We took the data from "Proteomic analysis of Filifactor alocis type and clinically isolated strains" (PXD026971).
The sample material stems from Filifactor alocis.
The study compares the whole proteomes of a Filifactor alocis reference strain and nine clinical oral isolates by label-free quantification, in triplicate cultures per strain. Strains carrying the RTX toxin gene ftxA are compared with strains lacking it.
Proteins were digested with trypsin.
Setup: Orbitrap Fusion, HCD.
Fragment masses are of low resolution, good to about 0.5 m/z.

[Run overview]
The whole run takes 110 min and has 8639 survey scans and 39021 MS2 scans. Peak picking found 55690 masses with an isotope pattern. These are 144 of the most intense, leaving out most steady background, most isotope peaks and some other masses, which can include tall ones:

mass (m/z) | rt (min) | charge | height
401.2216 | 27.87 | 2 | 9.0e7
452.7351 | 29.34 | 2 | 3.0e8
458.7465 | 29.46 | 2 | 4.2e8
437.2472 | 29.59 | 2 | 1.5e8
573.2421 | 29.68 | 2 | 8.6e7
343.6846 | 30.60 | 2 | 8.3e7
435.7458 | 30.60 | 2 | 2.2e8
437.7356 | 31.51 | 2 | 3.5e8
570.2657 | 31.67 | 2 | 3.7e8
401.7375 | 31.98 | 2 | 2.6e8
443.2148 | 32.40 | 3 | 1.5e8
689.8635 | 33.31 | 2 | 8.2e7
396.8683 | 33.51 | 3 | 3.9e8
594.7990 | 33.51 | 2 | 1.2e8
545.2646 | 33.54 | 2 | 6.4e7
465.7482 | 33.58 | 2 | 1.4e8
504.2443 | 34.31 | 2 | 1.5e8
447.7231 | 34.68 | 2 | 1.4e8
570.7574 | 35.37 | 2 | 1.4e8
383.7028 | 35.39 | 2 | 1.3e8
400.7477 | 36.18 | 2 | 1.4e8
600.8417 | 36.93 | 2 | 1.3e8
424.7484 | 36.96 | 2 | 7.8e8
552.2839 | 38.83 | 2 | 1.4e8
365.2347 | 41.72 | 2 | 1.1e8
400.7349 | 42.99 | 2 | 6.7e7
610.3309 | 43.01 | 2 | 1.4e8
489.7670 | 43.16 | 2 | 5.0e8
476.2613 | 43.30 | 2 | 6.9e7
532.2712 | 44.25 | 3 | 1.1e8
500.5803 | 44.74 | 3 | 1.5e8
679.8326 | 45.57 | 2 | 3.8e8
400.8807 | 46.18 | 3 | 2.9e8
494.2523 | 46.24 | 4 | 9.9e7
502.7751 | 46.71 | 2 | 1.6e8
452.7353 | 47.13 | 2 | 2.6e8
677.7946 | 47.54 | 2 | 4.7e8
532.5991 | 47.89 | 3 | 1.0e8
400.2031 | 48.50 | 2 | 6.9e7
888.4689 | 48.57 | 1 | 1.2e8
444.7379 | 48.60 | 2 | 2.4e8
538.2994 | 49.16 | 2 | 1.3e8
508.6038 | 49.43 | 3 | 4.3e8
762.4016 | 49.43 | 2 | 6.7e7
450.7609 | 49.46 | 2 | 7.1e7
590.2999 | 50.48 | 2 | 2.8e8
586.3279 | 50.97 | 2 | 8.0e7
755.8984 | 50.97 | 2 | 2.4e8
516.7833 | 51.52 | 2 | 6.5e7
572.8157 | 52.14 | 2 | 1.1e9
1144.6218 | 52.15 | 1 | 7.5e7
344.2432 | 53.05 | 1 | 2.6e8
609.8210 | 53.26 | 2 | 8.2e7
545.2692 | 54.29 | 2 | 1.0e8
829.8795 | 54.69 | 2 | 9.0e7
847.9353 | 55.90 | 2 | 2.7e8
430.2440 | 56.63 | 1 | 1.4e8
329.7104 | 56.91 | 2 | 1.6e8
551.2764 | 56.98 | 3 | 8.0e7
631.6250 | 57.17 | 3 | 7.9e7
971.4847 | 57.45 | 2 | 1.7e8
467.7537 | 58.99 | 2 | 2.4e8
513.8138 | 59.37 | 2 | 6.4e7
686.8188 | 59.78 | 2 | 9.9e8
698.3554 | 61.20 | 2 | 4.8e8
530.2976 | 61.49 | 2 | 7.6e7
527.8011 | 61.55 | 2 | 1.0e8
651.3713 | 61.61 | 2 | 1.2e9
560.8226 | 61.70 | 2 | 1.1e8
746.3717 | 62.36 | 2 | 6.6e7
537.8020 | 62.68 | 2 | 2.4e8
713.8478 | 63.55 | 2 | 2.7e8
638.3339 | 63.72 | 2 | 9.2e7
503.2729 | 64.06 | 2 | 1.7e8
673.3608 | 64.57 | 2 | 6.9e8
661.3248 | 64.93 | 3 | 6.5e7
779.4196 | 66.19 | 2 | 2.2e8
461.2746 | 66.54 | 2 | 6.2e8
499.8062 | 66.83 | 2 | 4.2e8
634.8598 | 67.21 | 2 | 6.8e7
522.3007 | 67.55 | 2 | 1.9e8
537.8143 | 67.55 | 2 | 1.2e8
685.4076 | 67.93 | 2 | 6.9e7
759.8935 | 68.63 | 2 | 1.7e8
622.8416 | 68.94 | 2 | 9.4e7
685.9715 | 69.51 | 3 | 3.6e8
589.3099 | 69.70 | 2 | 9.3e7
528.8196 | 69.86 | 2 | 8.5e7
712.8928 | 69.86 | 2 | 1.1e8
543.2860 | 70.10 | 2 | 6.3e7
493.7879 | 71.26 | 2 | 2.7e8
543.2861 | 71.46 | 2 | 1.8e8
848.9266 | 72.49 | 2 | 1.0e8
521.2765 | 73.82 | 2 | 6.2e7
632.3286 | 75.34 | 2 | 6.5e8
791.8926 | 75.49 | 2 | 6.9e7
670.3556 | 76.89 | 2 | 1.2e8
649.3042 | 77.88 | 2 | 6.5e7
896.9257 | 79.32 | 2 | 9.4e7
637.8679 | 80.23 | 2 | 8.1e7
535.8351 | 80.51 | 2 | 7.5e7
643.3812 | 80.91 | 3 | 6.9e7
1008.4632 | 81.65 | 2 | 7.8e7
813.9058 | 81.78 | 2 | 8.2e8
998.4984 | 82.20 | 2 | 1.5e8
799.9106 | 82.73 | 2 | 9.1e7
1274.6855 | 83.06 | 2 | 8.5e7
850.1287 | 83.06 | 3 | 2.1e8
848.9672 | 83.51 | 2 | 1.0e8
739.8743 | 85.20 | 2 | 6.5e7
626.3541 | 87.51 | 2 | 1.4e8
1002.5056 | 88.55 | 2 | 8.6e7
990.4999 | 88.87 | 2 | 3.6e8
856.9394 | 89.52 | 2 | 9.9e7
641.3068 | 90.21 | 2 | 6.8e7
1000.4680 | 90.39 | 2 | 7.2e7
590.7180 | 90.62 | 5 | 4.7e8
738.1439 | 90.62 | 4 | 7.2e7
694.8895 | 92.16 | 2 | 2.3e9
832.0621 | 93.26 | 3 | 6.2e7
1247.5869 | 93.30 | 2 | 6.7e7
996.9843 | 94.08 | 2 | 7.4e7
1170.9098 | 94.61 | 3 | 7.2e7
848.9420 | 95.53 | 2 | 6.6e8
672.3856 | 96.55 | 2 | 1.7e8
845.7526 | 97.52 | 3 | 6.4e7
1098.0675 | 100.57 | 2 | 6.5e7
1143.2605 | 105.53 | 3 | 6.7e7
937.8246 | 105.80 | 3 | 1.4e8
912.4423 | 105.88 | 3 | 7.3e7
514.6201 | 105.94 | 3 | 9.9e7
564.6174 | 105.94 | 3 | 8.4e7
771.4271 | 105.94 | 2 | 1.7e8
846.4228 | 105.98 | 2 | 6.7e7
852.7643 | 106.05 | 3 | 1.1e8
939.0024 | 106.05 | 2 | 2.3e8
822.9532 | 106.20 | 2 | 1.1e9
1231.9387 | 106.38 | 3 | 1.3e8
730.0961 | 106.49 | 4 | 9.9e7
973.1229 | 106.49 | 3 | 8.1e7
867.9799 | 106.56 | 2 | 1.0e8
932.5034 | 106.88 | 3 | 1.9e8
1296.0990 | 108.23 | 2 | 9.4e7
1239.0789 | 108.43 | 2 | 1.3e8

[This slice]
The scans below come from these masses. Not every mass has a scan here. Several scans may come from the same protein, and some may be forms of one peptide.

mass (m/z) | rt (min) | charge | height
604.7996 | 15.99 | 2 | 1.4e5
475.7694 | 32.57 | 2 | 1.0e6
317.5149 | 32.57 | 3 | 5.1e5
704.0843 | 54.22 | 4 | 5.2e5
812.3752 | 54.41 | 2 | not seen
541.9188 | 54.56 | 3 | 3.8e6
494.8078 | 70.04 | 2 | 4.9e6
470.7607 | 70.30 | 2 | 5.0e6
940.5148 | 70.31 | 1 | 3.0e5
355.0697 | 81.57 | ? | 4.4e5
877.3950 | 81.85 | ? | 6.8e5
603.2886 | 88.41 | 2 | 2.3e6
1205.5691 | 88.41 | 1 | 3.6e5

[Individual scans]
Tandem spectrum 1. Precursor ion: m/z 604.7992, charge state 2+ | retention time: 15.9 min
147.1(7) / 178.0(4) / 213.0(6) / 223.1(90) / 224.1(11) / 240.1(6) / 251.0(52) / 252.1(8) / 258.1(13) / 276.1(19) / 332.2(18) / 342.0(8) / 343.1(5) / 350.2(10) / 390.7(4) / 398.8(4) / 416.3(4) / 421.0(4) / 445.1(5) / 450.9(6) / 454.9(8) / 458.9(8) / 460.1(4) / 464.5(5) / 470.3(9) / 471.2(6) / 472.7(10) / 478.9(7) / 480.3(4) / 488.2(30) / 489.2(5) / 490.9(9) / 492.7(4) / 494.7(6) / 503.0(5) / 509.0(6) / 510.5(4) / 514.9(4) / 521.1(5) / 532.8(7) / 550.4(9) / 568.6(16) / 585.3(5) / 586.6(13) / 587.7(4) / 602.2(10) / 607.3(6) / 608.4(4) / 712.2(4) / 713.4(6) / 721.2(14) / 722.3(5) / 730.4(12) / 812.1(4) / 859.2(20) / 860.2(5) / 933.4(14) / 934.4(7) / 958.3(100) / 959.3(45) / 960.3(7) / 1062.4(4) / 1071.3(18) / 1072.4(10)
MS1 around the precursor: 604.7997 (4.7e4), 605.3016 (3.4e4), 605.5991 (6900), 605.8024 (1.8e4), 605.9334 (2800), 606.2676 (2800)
Putative peptide: HIVEQNPDEK
Est. probability: 0.99
Fragment matches:
147.1(7) y1 / 178.0(4) ? / 213.0(6) ? / 223.1(90) a2 / 224.1(11) ? / 240.1(6) ? / 251.0(52) b2 / 252.1(8) ? / 258.1(13) y2-H2O / 276.1(19) y2 / 332.2(18) b3-H2O / 342.0(8) ? / 343.1(5) ? / 350.2(10) b3 / 390.7(4) ? / 398.8(4) ? / 416.3(4) ? / 421.0(4) ? / 445.1(5) ? / 450.9(6) ? / 454.9(8) ? / 458.9(8) ? / 460.1(4) ? / 464.5(5) ? / 470.3(9) y4-H2O / 471.2(6) ? / 472.7(10) ? / 478.9(7) ? / 480.3(4) ? / 488.2(30) y4 / 489.2(5) y4+i / 490.9(9) ? / 492.7(4) ? / 494.7(6) ? / 503.0(5) ? / 509.0(6) ? / 510.5(4) ? / 514.9(4) ? / 521.1(5) ? / 532.8(7) ? / 550.4(9) ? / 568.6(16) ? / 585.3(5) y5-NH3 / 586.6(13) ? / 587.7(4) ? / 602.2(10) y5 / 607.3(6) b5 / 608.4(4) ? / 712.2(4) y6-H2O / 713.4(6) ? / 721.2(14) b6 / 722.3(5) b6+i / 730.4(12) y6 / 812.1(4) ? / 859.2(20) y7 / 860.2(5) y7+i / 933.4(14) b8 / 934.4(7) b8+i / 958.3(100) y8 / 959.3(45) y8+i / 960.3(7) ? / 1062.4(4) b9 / 1071.3(18) y9 / 1072.4(10) y9+i

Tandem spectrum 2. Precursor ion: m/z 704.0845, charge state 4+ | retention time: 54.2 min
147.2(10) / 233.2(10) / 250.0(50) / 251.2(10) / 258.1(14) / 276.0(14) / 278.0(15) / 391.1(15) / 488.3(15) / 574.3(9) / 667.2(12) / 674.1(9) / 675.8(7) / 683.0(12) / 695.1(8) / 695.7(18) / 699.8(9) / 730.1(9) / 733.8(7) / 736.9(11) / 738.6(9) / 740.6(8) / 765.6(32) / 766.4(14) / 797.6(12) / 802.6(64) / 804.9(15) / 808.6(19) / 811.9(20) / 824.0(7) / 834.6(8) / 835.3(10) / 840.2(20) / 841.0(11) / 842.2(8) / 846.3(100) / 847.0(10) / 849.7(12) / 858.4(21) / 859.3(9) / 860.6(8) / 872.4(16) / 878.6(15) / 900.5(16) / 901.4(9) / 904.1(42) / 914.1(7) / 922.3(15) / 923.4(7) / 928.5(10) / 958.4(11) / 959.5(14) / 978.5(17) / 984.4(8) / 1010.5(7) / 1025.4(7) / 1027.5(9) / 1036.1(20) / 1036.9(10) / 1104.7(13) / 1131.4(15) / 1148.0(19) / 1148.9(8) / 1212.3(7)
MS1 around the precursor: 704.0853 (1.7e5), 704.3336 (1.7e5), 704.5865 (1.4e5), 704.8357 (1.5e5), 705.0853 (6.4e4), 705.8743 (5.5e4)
Relative to scan 1, this peptide measures about 1604.73 Da heavier. Shared peaks include that scan's y1, y2, y4, y6 and y8.
Putative peptide: NYLQSHDISFEDRHIVEQNPDEK
Est. probability: 0.99
Fragment matches:
147.2(10) y1 / 233.2(10) ? / 250.0(50) a2 / 251.2(10) ? / 258.1(14) y2-H2O / 276.0(14) y2 / 278.0(15) b2 / 391.1(15) y3 or b3 / 488.3(15) y4 / 574.3(9) ? / 667.2(12) ? / 674.1(9) ? / 675.8(7) ? / 683.0(12) y11(2+) / 695.1(8) ? / 695.7(18) ? / 699.8(9) p-H2O(4+) / 730.1(9) y6 / 733.8(7) ? / 736.9(11) y18(3+) / 738.6(9) ? / 740.6(8) y12(2+) / 765.6(32) y19(3+) / 766.4(14) ? / 797.6(12) ? / 802.6(64) ? / 804.9(15) y13(2+) / 808.6(19) y20(3+) or b20(3+) / 811.9(20) ? / 824.0(7) ? / 834.6(8) ? / 835.3(10) ? / 840.2(20) ? / 841.0(11) ? / 842.2(8) ? / 846.3(100) y21(3+) / 847.0(10) ? / 849.7(12) ? / 858.4(21) b7 / 859.3(9) ? / 860.6(8) ? / 872.4(16) b14(2+) / 878.6(15) y14(2+) / 900.5(16) y22(3+) / 901.4(9) ? / 904.1(42) ? / 914.1(7) ? / 922.3(15) y15(2+) / 923.4(7) ? / 928.5(10) b15(2+) / 958.4(11) y8 / 959.5(14) ? / 978.5(17) y16(2+) or b16(2+) / 984.4(8) ? / 1010.5(7) ? / 1025.4(7) ? / 1027.5(9) ? / 1036.1(20) y17(2+) / 1036.9(10) ? / 1104.7(13) y18(2+) / 1131.4(15) ? / 1148.0(19) y19(2+) / 1148.9(8) ? / 1212.3(7) ?

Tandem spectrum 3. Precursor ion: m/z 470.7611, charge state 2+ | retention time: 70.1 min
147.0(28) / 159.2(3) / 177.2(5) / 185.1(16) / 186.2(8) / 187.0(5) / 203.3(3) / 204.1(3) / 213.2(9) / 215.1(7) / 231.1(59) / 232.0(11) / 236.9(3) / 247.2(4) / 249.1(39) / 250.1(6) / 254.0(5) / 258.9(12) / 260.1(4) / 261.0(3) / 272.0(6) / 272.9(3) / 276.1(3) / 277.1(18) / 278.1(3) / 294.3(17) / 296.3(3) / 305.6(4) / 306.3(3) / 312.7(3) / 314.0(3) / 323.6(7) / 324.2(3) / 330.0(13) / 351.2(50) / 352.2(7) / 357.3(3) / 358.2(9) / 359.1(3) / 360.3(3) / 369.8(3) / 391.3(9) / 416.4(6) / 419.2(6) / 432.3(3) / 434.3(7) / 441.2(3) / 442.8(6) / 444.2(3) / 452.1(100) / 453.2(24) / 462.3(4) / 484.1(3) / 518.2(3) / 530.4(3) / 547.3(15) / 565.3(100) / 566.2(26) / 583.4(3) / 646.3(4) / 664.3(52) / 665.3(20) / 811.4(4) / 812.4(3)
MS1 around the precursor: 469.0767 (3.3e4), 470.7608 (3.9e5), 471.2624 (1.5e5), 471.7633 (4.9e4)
Putative peptide: EFVLTGFK
Est. probability: 0.99
Fragment matches:
147.0(28) y1 / 159.2(3) ? / 177.2(5) ? / 185.1(16) ? / 186.2(8) ? / 187.0(5) ? / 203.3(3) ? / 204.1(3) ? / 213.2(9) ? / 215.1(7) ? / 231.1(59) ? / 232.0(11) ? / 236.9(3) ? / 247.2(4) ? / 249.1(39) a2 / 250.1(6) ? / 254.0(5) ? / 258.9(12) ? / 260.1(4) ? / 261.0(3) ? / 272.0(6) ? / 272.9(3) ? / 276.1(3) y2-H2O / 277.1(18) b2 or y2-NH3 / 278.1(3) ? / 294.3(17) y2 / 296.3(3) ? / 305.6(4) ? / 306.3(3) ? / 312.7(3) ? / 314.0(3) ? / 323.6(7) ? / 324.2(3) ? / 330.0(13) ? / 351.2(50) y3 / 352.2(7) y3+i / 357.3(3) ? / 358.2(9) b3-H2O / 359.1(3) b3-H2O+i / 360.3(3) ? / 369.8(3) ? / 391.3(9) ? / 416.4(6) ? / 419.2(6) ? / 432.3(3) ? / 434.3(7) ? / 441.2(3) ? / 442.8(6) ? / 444.2(3) ? / 452.1(100) y4 / 453.2(24) y4+i / 462.3(4) ? / 484.1(3) ? / 518.2(3) ? / 530.4(3) ? / 547.3(15) y5-H2O / 565.3(100) y5 / 566.2(26) y5+i / 583.4(3) ? / 646.3(4) y6-H2O / 664.3(52) y6 / 665.3(20) y6+i / 811.4(4) y7 / 812.4(3) ?

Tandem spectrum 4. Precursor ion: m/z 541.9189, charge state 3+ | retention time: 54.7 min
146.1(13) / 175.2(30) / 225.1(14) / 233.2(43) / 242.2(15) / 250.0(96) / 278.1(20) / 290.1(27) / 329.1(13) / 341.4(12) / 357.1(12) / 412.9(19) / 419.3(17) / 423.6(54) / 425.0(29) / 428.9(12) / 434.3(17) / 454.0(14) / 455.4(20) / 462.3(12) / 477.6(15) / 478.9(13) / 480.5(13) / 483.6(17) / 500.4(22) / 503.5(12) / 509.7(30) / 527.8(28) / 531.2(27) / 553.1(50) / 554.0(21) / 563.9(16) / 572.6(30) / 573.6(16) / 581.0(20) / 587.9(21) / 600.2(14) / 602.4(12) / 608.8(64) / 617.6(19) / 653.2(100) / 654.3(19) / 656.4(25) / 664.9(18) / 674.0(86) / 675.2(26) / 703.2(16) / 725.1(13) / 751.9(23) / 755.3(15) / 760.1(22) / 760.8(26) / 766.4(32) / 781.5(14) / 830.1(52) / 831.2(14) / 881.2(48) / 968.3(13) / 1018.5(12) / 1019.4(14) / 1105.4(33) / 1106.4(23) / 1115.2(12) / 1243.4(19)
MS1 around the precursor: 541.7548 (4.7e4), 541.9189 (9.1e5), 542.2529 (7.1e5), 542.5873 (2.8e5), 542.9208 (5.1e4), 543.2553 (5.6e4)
Against scan 2, this peptide measures about 1189.57 Da lighter. The peaks in common include scan 2's b2. Shifted by that mass, divided by the ion's charge: that scan's y18(2+) to 509.7 (y8(2+) here), y19(2+) to 553.1 (y9(2+) here).
Putative peptide: NYLQSHDISFEDR
Est. probability: 0.99
Fragment matches:
146.1(13) ? / 175.2(30) y1 / 225.1(14) ? / 233.2(43) ? / 242.2(15) ? / 250.0(96) a2 / 278.1(20) b2 / 290.1(27) y2 / 329.1(13) ? / 341.4(12) ? / 357.1(12) ? / 412.9(19) ? / 419.3(17) y3 / 423.6(54) ? / 425.0(29) ? / 428.9(12) ? / 434.3(17) ? / 454.0(14) ? / 455.4(20) ? / 462.3(12) ? / 477.6(15) ? / 478.9(13) ? / 480.5(13) ? / 483.6(17) ? / 500.4(22) ? / 503.5(12) ? / 509.7(30) y8(2+) / 527.8(28) ? / 531.2(27) ? / 553.1(50) y9(2+) / 554.0(21) ? / 563.9(16) ? / 572.6(30) ? / 573.6(16) ? / 581.0(20) ? / 587.9(21) ? / 600.2(14) ? / 602.4(12) ? / 608.8(64) ? / 617.6(19) ? / 653.2(100) y5 / 654.3(19) y5+i / 656.4(25) ? / 664.9(18) y11-H2O(2+) / 674.0(86) y11(2+) / 675.2(26) ? / 703.2(16) ? / 725.1(13) ? / 751.9(23) ? / 755.3(15) y12(2+) / 760.1(22) ? / 760.8(26) ? / 766.4(32) y6 / 781.5(14) ? / 830.1(52) ? / 831.2(14) ? / 881.2(48) y7 / 968.3(13) ? / 1018.5(12) y8 / 1019.4(14) ? / 1105.4(33) y9 / 1106.4(23) y9+i / 1115.2(12) ? / 1243.4(19) ?

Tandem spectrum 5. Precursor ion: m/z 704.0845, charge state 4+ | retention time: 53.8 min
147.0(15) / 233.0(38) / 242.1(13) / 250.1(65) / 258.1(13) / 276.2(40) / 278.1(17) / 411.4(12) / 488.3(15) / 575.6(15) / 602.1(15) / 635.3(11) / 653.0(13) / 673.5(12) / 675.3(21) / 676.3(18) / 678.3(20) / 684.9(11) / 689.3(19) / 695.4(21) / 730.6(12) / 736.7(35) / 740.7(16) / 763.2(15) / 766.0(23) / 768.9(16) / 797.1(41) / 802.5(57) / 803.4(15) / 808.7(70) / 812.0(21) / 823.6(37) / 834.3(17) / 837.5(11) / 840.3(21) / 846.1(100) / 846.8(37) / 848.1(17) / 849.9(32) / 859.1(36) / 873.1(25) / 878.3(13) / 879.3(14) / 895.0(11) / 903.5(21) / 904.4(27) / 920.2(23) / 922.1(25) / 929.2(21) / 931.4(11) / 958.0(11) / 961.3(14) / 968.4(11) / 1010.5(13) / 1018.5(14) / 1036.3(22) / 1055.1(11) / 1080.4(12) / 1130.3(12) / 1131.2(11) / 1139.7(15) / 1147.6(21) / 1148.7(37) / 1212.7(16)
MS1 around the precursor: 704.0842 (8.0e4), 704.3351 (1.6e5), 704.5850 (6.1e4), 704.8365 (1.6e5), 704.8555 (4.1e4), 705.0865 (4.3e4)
The same precursor as scan 2 and at about the same time. Shared peaks include scan 2's y4, y12(2+), y14(2+), y15(2+), y17(2+), y18(3+), y19(3+) and y21(3+).
Putative peptide: NYLQSHDISFEDRHIVEQNPDEK
Est. probability: 0.99
Fragment matches:
147.0(15) y1 / 233.0(38) ? / 242.1(13) ? / 250.1(65) a2 / 258.1(13) y2-H2O / 276.2(40) y2 / 278.1(17) b2 / 411.4(12) ? / 488.3(15) y4 / 575.6(15) ? / 602.1(15) ? / 635.3(11) ? / 653.0(13) ? / 673.5(12) ? / 675.3(21) ? / 676.3(18) ? / 678.3(20) ? / 684.9(11) ? / 689.3(19) ? / 695.4(21) ? / 730.6(12) ? / 736.7(35) y18(3+) / 740.7(16) y12(2+) / 763.2(15) ? / 766.0(23) y19(3+) / 768.9(16) ? / 797.1(41) ? / 802.5(57) ? / 803.4(15) ? / 808.7(70) y20(3+) or b20(3+) / 812.0(21) ? / 823.6(37) ? / 834.3(17) ? / 837.5(11) ? / 840.3(21) b7-H2O or y21-H2O(3+) / 846.1(100) y21(3+) / 846.8(37) b21(3+) / 848.1(17) ? / 849.9(32) ? / 859.1(36) y7 / 873.1(25) ? / 878.3(13) y14(2+) / 879.3(14) ? / 895.0(11) ? / 903.5(21) ? / 904.4(27) ? / 920.2(23) ? / 922.1(25) y15(2+) / 929.2(21) ? / 931.4(11) ? / 958.0(11) ? / 961.3(14) ? / 968.4(11) ? / 1010.5(13) ? / 1018.5(14) ? / 1036.3(22) y17(2+) / 1055.1(11) ? / 1080.4(12) ? / 1130.3(12) ? / 1131.2(11) ? / 1139.7(15) ? / 1147.6(21) ? / 1148.7(37) ? / 1212.7(16) ?

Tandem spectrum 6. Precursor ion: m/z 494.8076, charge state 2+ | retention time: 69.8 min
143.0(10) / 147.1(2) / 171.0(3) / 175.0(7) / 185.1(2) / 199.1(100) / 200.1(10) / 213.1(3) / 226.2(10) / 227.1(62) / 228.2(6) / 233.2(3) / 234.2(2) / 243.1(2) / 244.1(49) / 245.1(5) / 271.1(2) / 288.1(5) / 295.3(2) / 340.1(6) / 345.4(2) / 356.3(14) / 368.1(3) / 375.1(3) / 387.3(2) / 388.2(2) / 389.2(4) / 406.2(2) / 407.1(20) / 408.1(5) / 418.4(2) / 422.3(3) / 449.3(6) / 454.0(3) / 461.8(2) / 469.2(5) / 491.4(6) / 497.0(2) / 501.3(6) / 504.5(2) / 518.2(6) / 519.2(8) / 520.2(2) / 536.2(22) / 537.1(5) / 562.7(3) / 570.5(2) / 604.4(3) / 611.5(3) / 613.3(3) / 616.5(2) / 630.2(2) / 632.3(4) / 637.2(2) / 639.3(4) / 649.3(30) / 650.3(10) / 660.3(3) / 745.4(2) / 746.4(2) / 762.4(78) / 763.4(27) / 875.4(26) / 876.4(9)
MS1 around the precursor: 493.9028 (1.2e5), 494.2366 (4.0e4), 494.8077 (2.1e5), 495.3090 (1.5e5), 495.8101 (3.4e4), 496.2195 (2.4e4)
Putative peptide: ILLIEYPK
Est. probability: 0.99
Fragment matches:
143.0(10) ? / 147.1(2) y1 / 171.0(3) ? / 175.0(7) ? / 185.1(2) ? / 199.1(100) a2 / 200.1(10) ? / 213.1(3) ? / 226.2(10) y2-H2O / 227.1(62) b2 / 228.2(6) ? / 233.2(3) ? / 234.2(2) ? / 243.1(2) ? / 244.1(49) y2 / 245.1(5) ? / 271.1(2) ? / 288.1(5) ? / 295.3(2) ? / 340.1(6) ? / 345.4(2) ? / 356.3(14) ? / 368.1(3) ? / 375.1(3) ? / 387.3(2) ? / 388.2(2) ? / 389.2(4) ? / 406.2(2) ? / 407.1(20) y3 / 408.1(5) y3+i / 418.4(2) ? / 422.3(3) ? / 449.3(6) ? / 454.0(3) ? / 461.8(2) ? / 469.2(5) ? / 491.4(6) ? / 497.0(2) ? / 501.3(6) ? / 504.5(2) ? / 518.2(6) y4-H2O / 519.2(8) y4-NH3 / 520.2(2) y4-NH3+i / 536.2(22) y4 / 537.1(5) y4+i / 562.7(3) ? / 570.5(2) ? / 604.4(3) ? / 611.5(3) ? / 613.3(3) ? / 616.5(2) ? / 630.2(2) ? / 632.3(4) y5-NH3 / 637.2(2) ? / 639.3(4) ? / 649.3(30) y5 / 650.3(10) y5+i / 660.3(3) ? / 745.4(2) b6 / 746.4(2) ? / 762.4(78) y6 / 763.4(27) y6+i / 875.4(26) y7 / 876.4(9) y7+i

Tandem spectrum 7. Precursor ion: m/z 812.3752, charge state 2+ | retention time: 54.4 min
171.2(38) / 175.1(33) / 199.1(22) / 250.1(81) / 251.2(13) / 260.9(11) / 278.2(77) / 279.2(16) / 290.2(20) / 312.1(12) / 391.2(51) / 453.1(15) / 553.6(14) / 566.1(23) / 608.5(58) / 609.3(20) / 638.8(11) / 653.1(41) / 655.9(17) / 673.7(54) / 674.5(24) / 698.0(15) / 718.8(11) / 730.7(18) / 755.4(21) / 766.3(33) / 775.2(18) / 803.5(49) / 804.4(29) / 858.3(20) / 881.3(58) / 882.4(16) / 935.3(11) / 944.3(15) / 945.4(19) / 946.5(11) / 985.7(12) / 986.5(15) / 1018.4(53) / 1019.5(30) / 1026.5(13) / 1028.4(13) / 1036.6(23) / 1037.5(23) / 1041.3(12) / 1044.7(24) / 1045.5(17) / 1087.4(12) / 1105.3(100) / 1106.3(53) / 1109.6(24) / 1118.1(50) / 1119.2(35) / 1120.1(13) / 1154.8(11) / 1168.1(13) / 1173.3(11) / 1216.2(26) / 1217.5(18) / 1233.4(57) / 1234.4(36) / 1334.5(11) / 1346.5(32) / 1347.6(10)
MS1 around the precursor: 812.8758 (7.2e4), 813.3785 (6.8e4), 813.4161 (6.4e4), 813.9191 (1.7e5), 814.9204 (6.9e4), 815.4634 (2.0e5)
The same neutral mass as scan 4, in a different charge state and at about the same time. The peaks in common include scan 4's y2, y5, y6, y7, y8, y9, y11(2+) and y12(2+).
Putative peptide: NYLQSHDISFEDR
Est. probability: 0.99
Fragment matches:
171.2(38) ? / 175.1(33) y1 / 199.1(22) ? / 250.1(81) a2 / 251.2(13) ? / 260.9(11) b2-NH3 / 278.2(77) b2 / 279.2(16) ? / 290.2(20) y2 / 312.1(12) ? / 391.2(51) b3 / 453.1(15) ? / 553.6(14) ? / 566.1(23) y4 / 608.5(58) ? / 609.3(20) ? / 638.8(11) ? / 653.1(41) y5 / 655.9(17) ? / 673.7(54) y11(2+) / 674.5(24) ? / 698.0(15) ? / 718.8(11) ? / 730.7(18) ? / 755.4(21) y12(2+) / 766.3(33) y6 / 775.2(18) ? / 803.5(49) p-H2O(2+) / 804.4(29) ? / 858.3(20) b7 / 881.3(58) y7 / 882.4(16) y7+i / 935.3(11) ? / 944.3(15) ? / 945.4(19) ? / 946.5(11) ? / 985.7(12) ? / 986.5(15) ? / 1018.4(53) y8 / 1019.5(30) y8+i / 1026.5(13) ? / 1028.4(13) ? / 1036.6(23) ? / 1037.5(23) ? / 1041.3(12) b9-NH3 / 1044.7(24) ? / 1045.5(17) ? / 1087.4(12) y9-H2O / 1105.3(100) y9 / 1106.3(53) y9+i / 1109.6(24) ? / 1118.1(50) ? / 1119.2(35) ? / 1120.1(13) ? / 1154.8(11) ? / 1168.1(13) ? / 1173.3(11) ? / 1216.2(26) ? / 1217.5(18) ? / 1233.4(57) y10 / 1234.4(36) y10+i / 1334.5(11) b11 / 1346.5(32) y11 / 1347.6(10) y11+i

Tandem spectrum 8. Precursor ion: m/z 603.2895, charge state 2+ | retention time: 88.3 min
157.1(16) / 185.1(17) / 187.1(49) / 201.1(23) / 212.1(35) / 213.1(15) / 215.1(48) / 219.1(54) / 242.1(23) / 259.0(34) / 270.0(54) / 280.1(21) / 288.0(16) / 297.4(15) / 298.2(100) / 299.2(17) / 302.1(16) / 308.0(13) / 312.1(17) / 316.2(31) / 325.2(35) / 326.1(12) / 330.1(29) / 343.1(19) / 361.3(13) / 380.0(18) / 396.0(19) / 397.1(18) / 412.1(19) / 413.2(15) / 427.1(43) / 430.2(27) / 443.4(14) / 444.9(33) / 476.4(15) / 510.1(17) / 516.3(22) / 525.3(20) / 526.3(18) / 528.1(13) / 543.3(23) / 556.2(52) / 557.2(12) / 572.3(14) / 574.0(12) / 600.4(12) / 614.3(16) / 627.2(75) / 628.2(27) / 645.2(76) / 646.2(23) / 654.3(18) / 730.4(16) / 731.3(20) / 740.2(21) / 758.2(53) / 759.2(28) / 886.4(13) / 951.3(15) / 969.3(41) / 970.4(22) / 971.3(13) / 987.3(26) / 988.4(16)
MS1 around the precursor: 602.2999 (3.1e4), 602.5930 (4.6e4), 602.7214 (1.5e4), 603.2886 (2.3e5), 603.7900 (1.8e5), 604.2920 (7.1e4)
Putative peptide: EWEEALQTLS
Est. probability: 0.98
Fragment matches:
157.1(16) ? / 185.1(17) ? / 187.1(49) ? / 201.1(23) y2-H2O / 212.1(35) ? / 213.1(15) ? / 215.1(48) ? / 219.1(54) y2 / 242.1(23) ? / 259.0(34) ? / 270.0(54) ? / 280.1(21) ? / 288.0(16) a2 / 297.4(15) ? / 298.2(100) b2-H2O / 299.2(17) ? / 302.1(16) y3-H2O / 308.0(13) ? / 312.1(17) ? / 316.2(31) b2 / 325.2(35) ? / 326.1(12) ? / 330.1(29) ? / 343.1(19) ? / 361.3(13) ? / 380.0(18) ? / 396.0(19) ? / 397.1(18) ? / 412.1(19) ? / 413.2(15) ? / 427.1(43) b3-H2O / 430.2(27) y4-H2O / 443.4(14) ? / 444.9(33) b3 / 476.4(15) ? / 510.1(17) ? / 516.3(22) ? / 525.3(20) ? / 526.3(18) ? / 528.1(13) ? / 543.3(23) ? / 556.2(52) b4-H2O / 557.2(12) b4-H2O+i / 572.3(14) ? / 574.0(12) b4 / 600.4(12) ? / 614.3(16) ? / 627.2(75) b5-H2O / 628.2(27) b5-H2O+i / 645.2(76) b5 / 646.2(23) b5+i / 654.3(18) ? / 730.4(16) ? / 731.3(20) ? / 740.2(21) b6-H2O / 758.2(53) b6 / 759.2(28) b6+i / 886.4(13) b7 / 951.3(15) ? / 969.3(41) b8-H2O / 970.4(22) ? / 971.3(13) ? / 987.3(26) b8 / 988.4(16) b8+i

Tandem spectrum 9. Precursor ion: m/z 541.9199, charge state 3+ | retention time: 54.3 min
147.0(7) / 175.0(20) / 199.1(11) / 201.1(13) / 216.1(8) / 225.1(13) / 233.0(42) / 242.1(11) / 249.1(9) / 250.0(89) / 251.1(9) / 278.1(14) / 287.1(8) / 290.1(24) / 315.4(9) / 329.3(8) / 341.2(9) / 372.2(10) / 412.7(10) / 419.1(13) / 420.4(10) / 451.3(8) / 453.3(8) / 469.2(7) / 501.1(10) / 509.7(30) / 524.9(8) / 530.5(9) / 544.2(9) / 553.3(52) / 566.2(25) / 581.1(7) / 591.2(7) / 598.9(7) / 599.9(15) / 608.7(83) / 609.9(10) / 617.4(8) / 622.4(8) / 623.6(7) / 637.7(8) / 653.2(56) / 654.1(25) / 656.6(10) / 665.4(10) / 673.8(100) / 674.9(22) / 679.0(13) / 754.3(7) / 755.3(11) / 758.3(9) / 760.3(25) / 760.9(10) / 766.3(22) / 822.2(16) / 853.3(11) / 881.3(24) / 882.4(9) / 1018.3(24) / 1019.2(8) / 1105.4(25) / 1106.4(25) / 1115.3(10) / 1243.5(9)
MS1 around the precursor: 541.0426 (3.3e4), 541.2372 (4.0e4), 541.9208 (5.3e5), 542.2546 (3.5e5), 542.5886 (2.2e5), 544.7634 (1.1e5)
The same neutral mass as scan 7, at another charge and at about the same time. The peaks in common include scan 7's y4, y5, y6, y7, y8, y9, y11(2+) and y12(2+).
Putative peptide: NYLQSHDISFEDR
Est. probability: 0.99
Fragment matches:
147.0(7) ? / 175.0(20) y1 / 199.1(11) ? / 201.1(13) ? / 216.1(8) ? / 225.1(13) ? / 233.0(42) ? / 242.1(11) ? / 249.1(9) ? / 250.0(89) a2 / 251.1(9) ? / 278.1(14) b2 / 287.1(8) ? / 290.1(24) y2 / 315.4(9) ? / 329.3(8) ? / 341.2(9) ? / 372.2(10) b6(2+) / 412.7(10) ? / 419.1(13) y3 / 420.4(10) ? / 451.3(8) ? / 453.3(8) ? / 469.2(7) ? / 501.1(10) ? / 509.7(30) y8(2+) / 524.9(8) ? / 530.5(9) ? / 544.2(9) y9-H2O(2+) / 553.3(52) y9(2+) / 566.2(25) y4 / 581.1(7) ? / 591.2(7) ? / 598.9(7) ? / 599.9(15) ? / 608.7(83) y10-H2O(2+) or y10-NH3(2+) / 609.9(10) ? / 617.4(8) y10(2+) / 622.4(8) ? / 623.6(7) ? / 637.7(8) ? / 653.2(56) y5 / 654.1(25) y5+i / 656.6(10) ? / 665.4(10) ? / 673.8(100) y11(2+) / 674.9(22) ? / 679.0(13) ? / 754.3(7) ? / 755.3(11) y12(2+) / 758.3(9) ? / 760.3(25) ? / 760.9(10) ? / 766.3(22) y6 / 822.2(16) ? / 853.3(11) ? / 881.3(24) y7 / 882.4(9) y7+i / 1018.3(24) y8 / 1019.2(8) y8+i / 1105.4(25) y9 / 1106.4(25) ? / 1115.3(10) ? / 1243.5(9) ?

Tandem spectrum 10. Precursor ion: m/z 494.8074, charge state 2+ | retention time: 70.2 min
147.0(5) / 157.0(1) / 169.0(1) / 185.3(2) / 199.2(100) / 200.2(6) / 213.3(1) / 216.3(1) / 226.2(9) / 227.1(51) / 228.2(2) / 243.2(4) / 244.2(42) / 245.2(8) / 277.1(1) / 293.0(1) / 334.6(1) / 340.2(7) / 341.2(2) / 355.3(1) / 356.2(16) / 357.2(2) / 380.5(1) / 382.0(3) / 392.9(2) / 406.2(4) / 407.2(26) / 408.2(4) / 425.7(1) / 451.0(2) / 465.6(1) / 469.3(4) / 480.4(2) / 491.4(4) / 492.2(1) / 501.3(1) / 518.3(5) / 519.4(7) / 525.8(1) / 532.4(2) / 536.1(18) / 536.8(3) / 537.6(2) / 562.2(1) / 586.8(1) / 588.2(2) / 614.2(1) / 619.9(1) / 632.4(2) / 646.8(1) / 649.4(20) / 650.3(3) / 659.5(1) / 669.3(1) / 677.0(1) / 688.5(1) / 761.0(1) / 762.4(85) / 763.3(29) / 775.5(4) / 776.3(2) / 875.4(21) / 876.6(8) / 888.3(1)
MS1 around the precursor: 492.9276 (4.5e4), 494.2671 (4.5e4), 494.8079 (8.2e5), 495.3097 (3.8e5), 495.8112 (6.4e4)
The same precursor as scan 6 and at about the same time. The peaks in common include scan 6's b2, y1, y2, y3, y4, y5, y6 and y7.
Putative peptide: ILLIEYPK
Est. probability: 0.99
Fragment matches:
147.0(5) y1 / 157.0(1) ? / 169.0(1) ? / 185.3(2) ? / 199.2(100) a2 / 200.2(6) ? / 213.3(1) ? / 216.3(1) ? / 226.2(9) y2-H2O / 227.1(51) b2 / 228.2(2) ? / 243.2(4) ? / 244.2(42) y2 / 245.2(8) ? / 277.1(1) ? / 293.0(1) ? / 334.6(1) ? / 340.2(7) b3 / 341.2(2) ? / 355.3(1) ? / 356.2(16) ? / 357.2(2) ? / 380.5(1) ? / 382.0(3) ? / 392.9(2) ? / 406.2(4) ? / 407.2(26) y3 / 408.2(4) y3+i / 425.7(1) ? / 451.0(2) ? / 465.6(1) ? / 469.3(4) ? / 480.4(2) ? / 491.4(4) ? / 492.2(1) ? / 501.3(1) ? / 518.3(5) y4-H2O / 519.4(7) ? / 525.8(1) ? / 532.4(2) ? / 536.1(18) y4 / 536.8(3) ? / 537.6(2) ? / 562.2(1) ? / 586.8(1) ? / 588.2(2) ? / 614.2(1) ? / 619.9(1) ? / 632.4(2) ? / 646.8(1) ? / 649.4(20) y5 / 650.3(3) y5+i / 659.5(1) ? / 669.3(1) ? / 677.0(1) ? / 688.5(1) ? / 761.0(1) ? / 762.4(85) y6 / 763.3(29) y6+i / 775.5(4) ? / 776.3(2) ? / 875.4(21) y7 / 876.6(8) y7+i / 888.3(1) ?

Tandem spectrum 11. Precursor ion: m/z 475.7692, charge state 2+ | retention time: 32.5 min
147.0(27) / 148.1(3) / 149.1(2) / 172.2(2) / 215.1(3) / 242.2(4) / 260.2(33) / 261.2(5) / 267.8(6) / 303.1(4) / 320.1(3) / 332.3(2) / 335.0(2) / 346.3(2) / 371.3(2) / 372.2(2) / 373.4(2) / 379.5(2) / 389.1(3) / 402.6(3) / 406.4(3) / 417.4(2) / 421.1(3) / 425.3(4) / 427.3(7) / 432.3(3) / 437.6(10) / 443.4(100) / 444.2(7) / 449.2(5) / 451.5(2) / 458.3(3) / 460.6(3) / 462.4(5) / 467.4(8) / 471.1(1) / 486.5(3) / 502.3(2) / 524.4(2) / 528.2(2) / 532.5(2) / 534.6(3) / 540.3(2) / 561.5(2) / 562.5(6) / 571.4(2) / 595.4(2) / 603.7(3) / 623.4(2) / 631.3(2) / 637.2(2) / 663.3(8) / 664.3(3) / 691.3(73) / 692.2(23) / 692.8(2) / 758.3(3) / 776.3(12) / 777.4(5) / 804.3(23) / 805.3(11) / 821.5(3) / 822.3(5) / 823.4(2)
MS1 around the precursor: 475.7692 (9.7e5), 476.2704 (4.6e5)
Putative peptide: YRELELK
Est. probability: 0.98
Fragment matches:
147.0(27) y1 / 148.1(3) ? / 149.1(2) ? / 172.2(2) ? / 215.1(3) ? / 242.2(4) y2-H2O / 260.2(33) y2 / 261.2(5) ? / 267.8(6) ? / 303.1(4) b2-NH3 / 320.1(3) b2 / 332.3(2) ? / 335.0(2) ? / 346.3(2) ? / 371.3(2) ? / 372.2(2) ? / 373.4(2) ? / 379.5(2) ? / 389.1(3) y3 / 402.6(3) ? / 406.4(3) ? / 417.4(2) ? / 421.1(3) a3 / 425.3(4) ? / 427.3(7) ? / 432.3(3) b3-NH3 / 437.6(10) ? / 443.4(100) ? / 444.2(7) ? / 449.2(5) b3 / 451.5(2) ? / 458.3(3) ? / 460.6(3) ? / 462.4(5) ? / 467.4(8) ? / 471.1(1) ? / 486.5(3) ? / 502.3(2) y4 / 524.4(2) ? / 528.2(2) ? / 532.5(2) ? / 534.6(3) ? / 540.3(2) ? / 561.5(2) ? / 562.5(6) ? / 571.4(2) ? / 595.4(2) ? / 603.7(3) ? / 623.4(2) ? / 631.3(2) y5 / 637.2(2) ? / 663.3(8) a5 / 664.3(3) ? / 691.3(73) b5 / 692.2(23) b5+i / 692.8(2) ? / 758.3(3) ? / 776.3(12) a6 / 777.4(5) ? / 804.3(23) b6 / 805.3(11) b6+i / 821.5(3) ? / 822.3(5) ? / 823.4(2) ?

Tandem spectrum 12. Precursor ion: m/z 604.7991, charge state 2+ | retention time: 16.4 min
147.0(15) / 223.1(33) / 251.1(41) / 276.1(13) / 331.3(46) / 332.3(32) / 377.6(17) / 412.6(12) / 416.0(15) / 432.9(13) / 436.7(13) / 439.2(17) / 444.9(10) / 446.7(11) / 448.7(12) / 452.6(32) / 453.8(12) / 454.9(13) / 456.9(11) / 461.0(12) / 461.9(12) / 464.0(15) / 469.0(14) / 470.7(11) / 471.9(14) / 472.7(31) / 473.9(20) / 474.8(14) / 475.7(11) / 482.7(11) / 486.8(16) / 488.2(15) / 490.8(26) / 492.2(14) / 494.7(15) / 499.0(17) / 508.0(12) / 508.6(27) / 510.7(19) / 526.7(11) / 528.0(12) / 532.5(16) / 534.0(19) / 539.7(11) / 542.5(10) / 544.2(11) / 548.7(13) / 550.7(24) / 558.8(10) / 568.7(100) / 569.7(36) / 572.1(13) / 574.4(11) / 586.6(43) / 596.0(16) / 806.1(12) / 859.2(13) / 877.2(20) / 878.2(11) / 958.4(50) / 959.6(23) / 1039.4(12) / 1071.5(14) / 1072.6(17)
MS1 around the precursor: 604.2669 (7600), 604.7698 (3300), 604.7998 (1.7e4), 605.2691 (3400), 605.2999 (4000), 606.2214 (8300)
The same precursor as scan 1. Shared peaks include scan 1's b2, y1, y2, y4, y7, y8 and y9.
Putative peptide: HIVEQNPDEK
Est. probability: 0.99
Fragment matches:
147.0(15) y1 / 223.1(33) a2 / 251.1(41) b2 / 276.1(13) y2 / 331.3(46) ? / 332.3(32) ? / 377.6(17) ? / 412.6(12) ? / 416.0(15) ? / 432.9(13) ? / 436.7(13) ? / 439.2(17) ? / 444.9(10) ? / 446.7(11) ? / 448.7(12) ? / 452.6(32) ? / 453.8(12) ? / 454.9(13) ? / 456.9(11) ? / 461.0(12) ? / 461.9(12) ? / 464.0(15) ? / 469.0(14) ? / 470.7(11) ? / 471.9(14) ? / 472.7(31) ? / 473.9(20) ? / 474.8(14) ? / 475.7(11) ? / 482.7(11) ? / 486.8(16) ? / 488.2(15) y4 / 490.8(26) ? / 492.2(14) ? / 494.7(15) ? / 499.0(17) ? / 508.0(12) ? / 508.6(27) ? / 510.7(19) ? / 526.7(11) ? / 528.0(12) ? / 532.5(16) ? / 534.0(19) ? / 539.7(11) ? / 542.5(10) ? / 544.2(11) ? / 548.7(13) ? / 550.7(24) ? / 558.8(10) ? / 568.7(100) ? / 569.7(36) ? / 572.1(13) ? / 574.4(11) ? / 586.6(43) ? / 596.0(16) p-H2O(2+) / 806.1(12) ? / 859.2(13) y7 / 877.2(20) ? / 878.2(11) ? / 958.4(50) y8 / 959.6(23) y8+i / 1039.4(12) ? / 1071.5(14) y9 / 1072.6(17) ?

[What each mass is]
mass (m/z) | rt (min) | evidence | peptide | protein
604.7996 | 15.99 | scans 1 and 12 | HIVEQNPDEK | Transcriptional regulator, Spx/MgsR family (D6GQV0)
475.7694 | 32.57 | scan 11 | YRELELK | Transcriptional regulator, Spx/MgsR family (D6GQV0)
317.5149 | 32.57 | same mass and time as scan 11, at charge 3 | YRELELK | Transcriptional regulator, Spx/MgsR family (D6GQV0)
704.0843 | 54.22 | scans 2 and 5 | NYLQSHDISFEDRHIVEQNPDEK | Transcriptional regulator, Spx/MgsR family (D6GQV0)
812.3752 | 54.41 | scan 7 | NYLQSHDISFEDR | Transcriptional regulator, Spx/MgsR family (D6GQV0)
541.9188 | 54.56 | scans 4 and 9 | NYLQSHDISFEDR | Transcriptional regulator, Spx/MgsR family (D6GQV0)
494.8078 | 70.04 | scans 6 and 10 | ILLIEYPK | Transcriptional regulator, Spx/MgsR family (D6GQV0)
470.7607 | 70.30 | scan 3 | EFVLTGFK | Transcriptional regulator, Spx/MgsR family (D6GQV0)
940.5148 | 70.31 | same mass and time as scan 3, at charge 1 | EFVLTGFK | Transcriptional regulator, Spx/MgsR family (D6GQV0)
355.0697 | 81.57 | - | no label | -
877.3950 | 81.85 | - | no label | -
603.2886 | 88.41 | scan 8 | EWEEALQTLS | Transcriptional regulator, Spx/MgsR family (D6GQV0)
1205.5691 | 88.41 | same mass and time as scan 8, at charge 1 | EWEEALQTLS | Transcriptional regulator, Spx/MgsR family (D6GQV0)

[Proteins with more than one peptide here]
- Scans 1, 2, 3, 4, 5, 6, 7, 8, 9, 10, 11 and 12: 7 peptides of Transcriptional regulator, Spx/MgsR family (HMPREF0389_01076, D6GQV0). These scans cover residues 3-10, 19-41, 65-71, 102-109 and 112-121 of its 121 residues.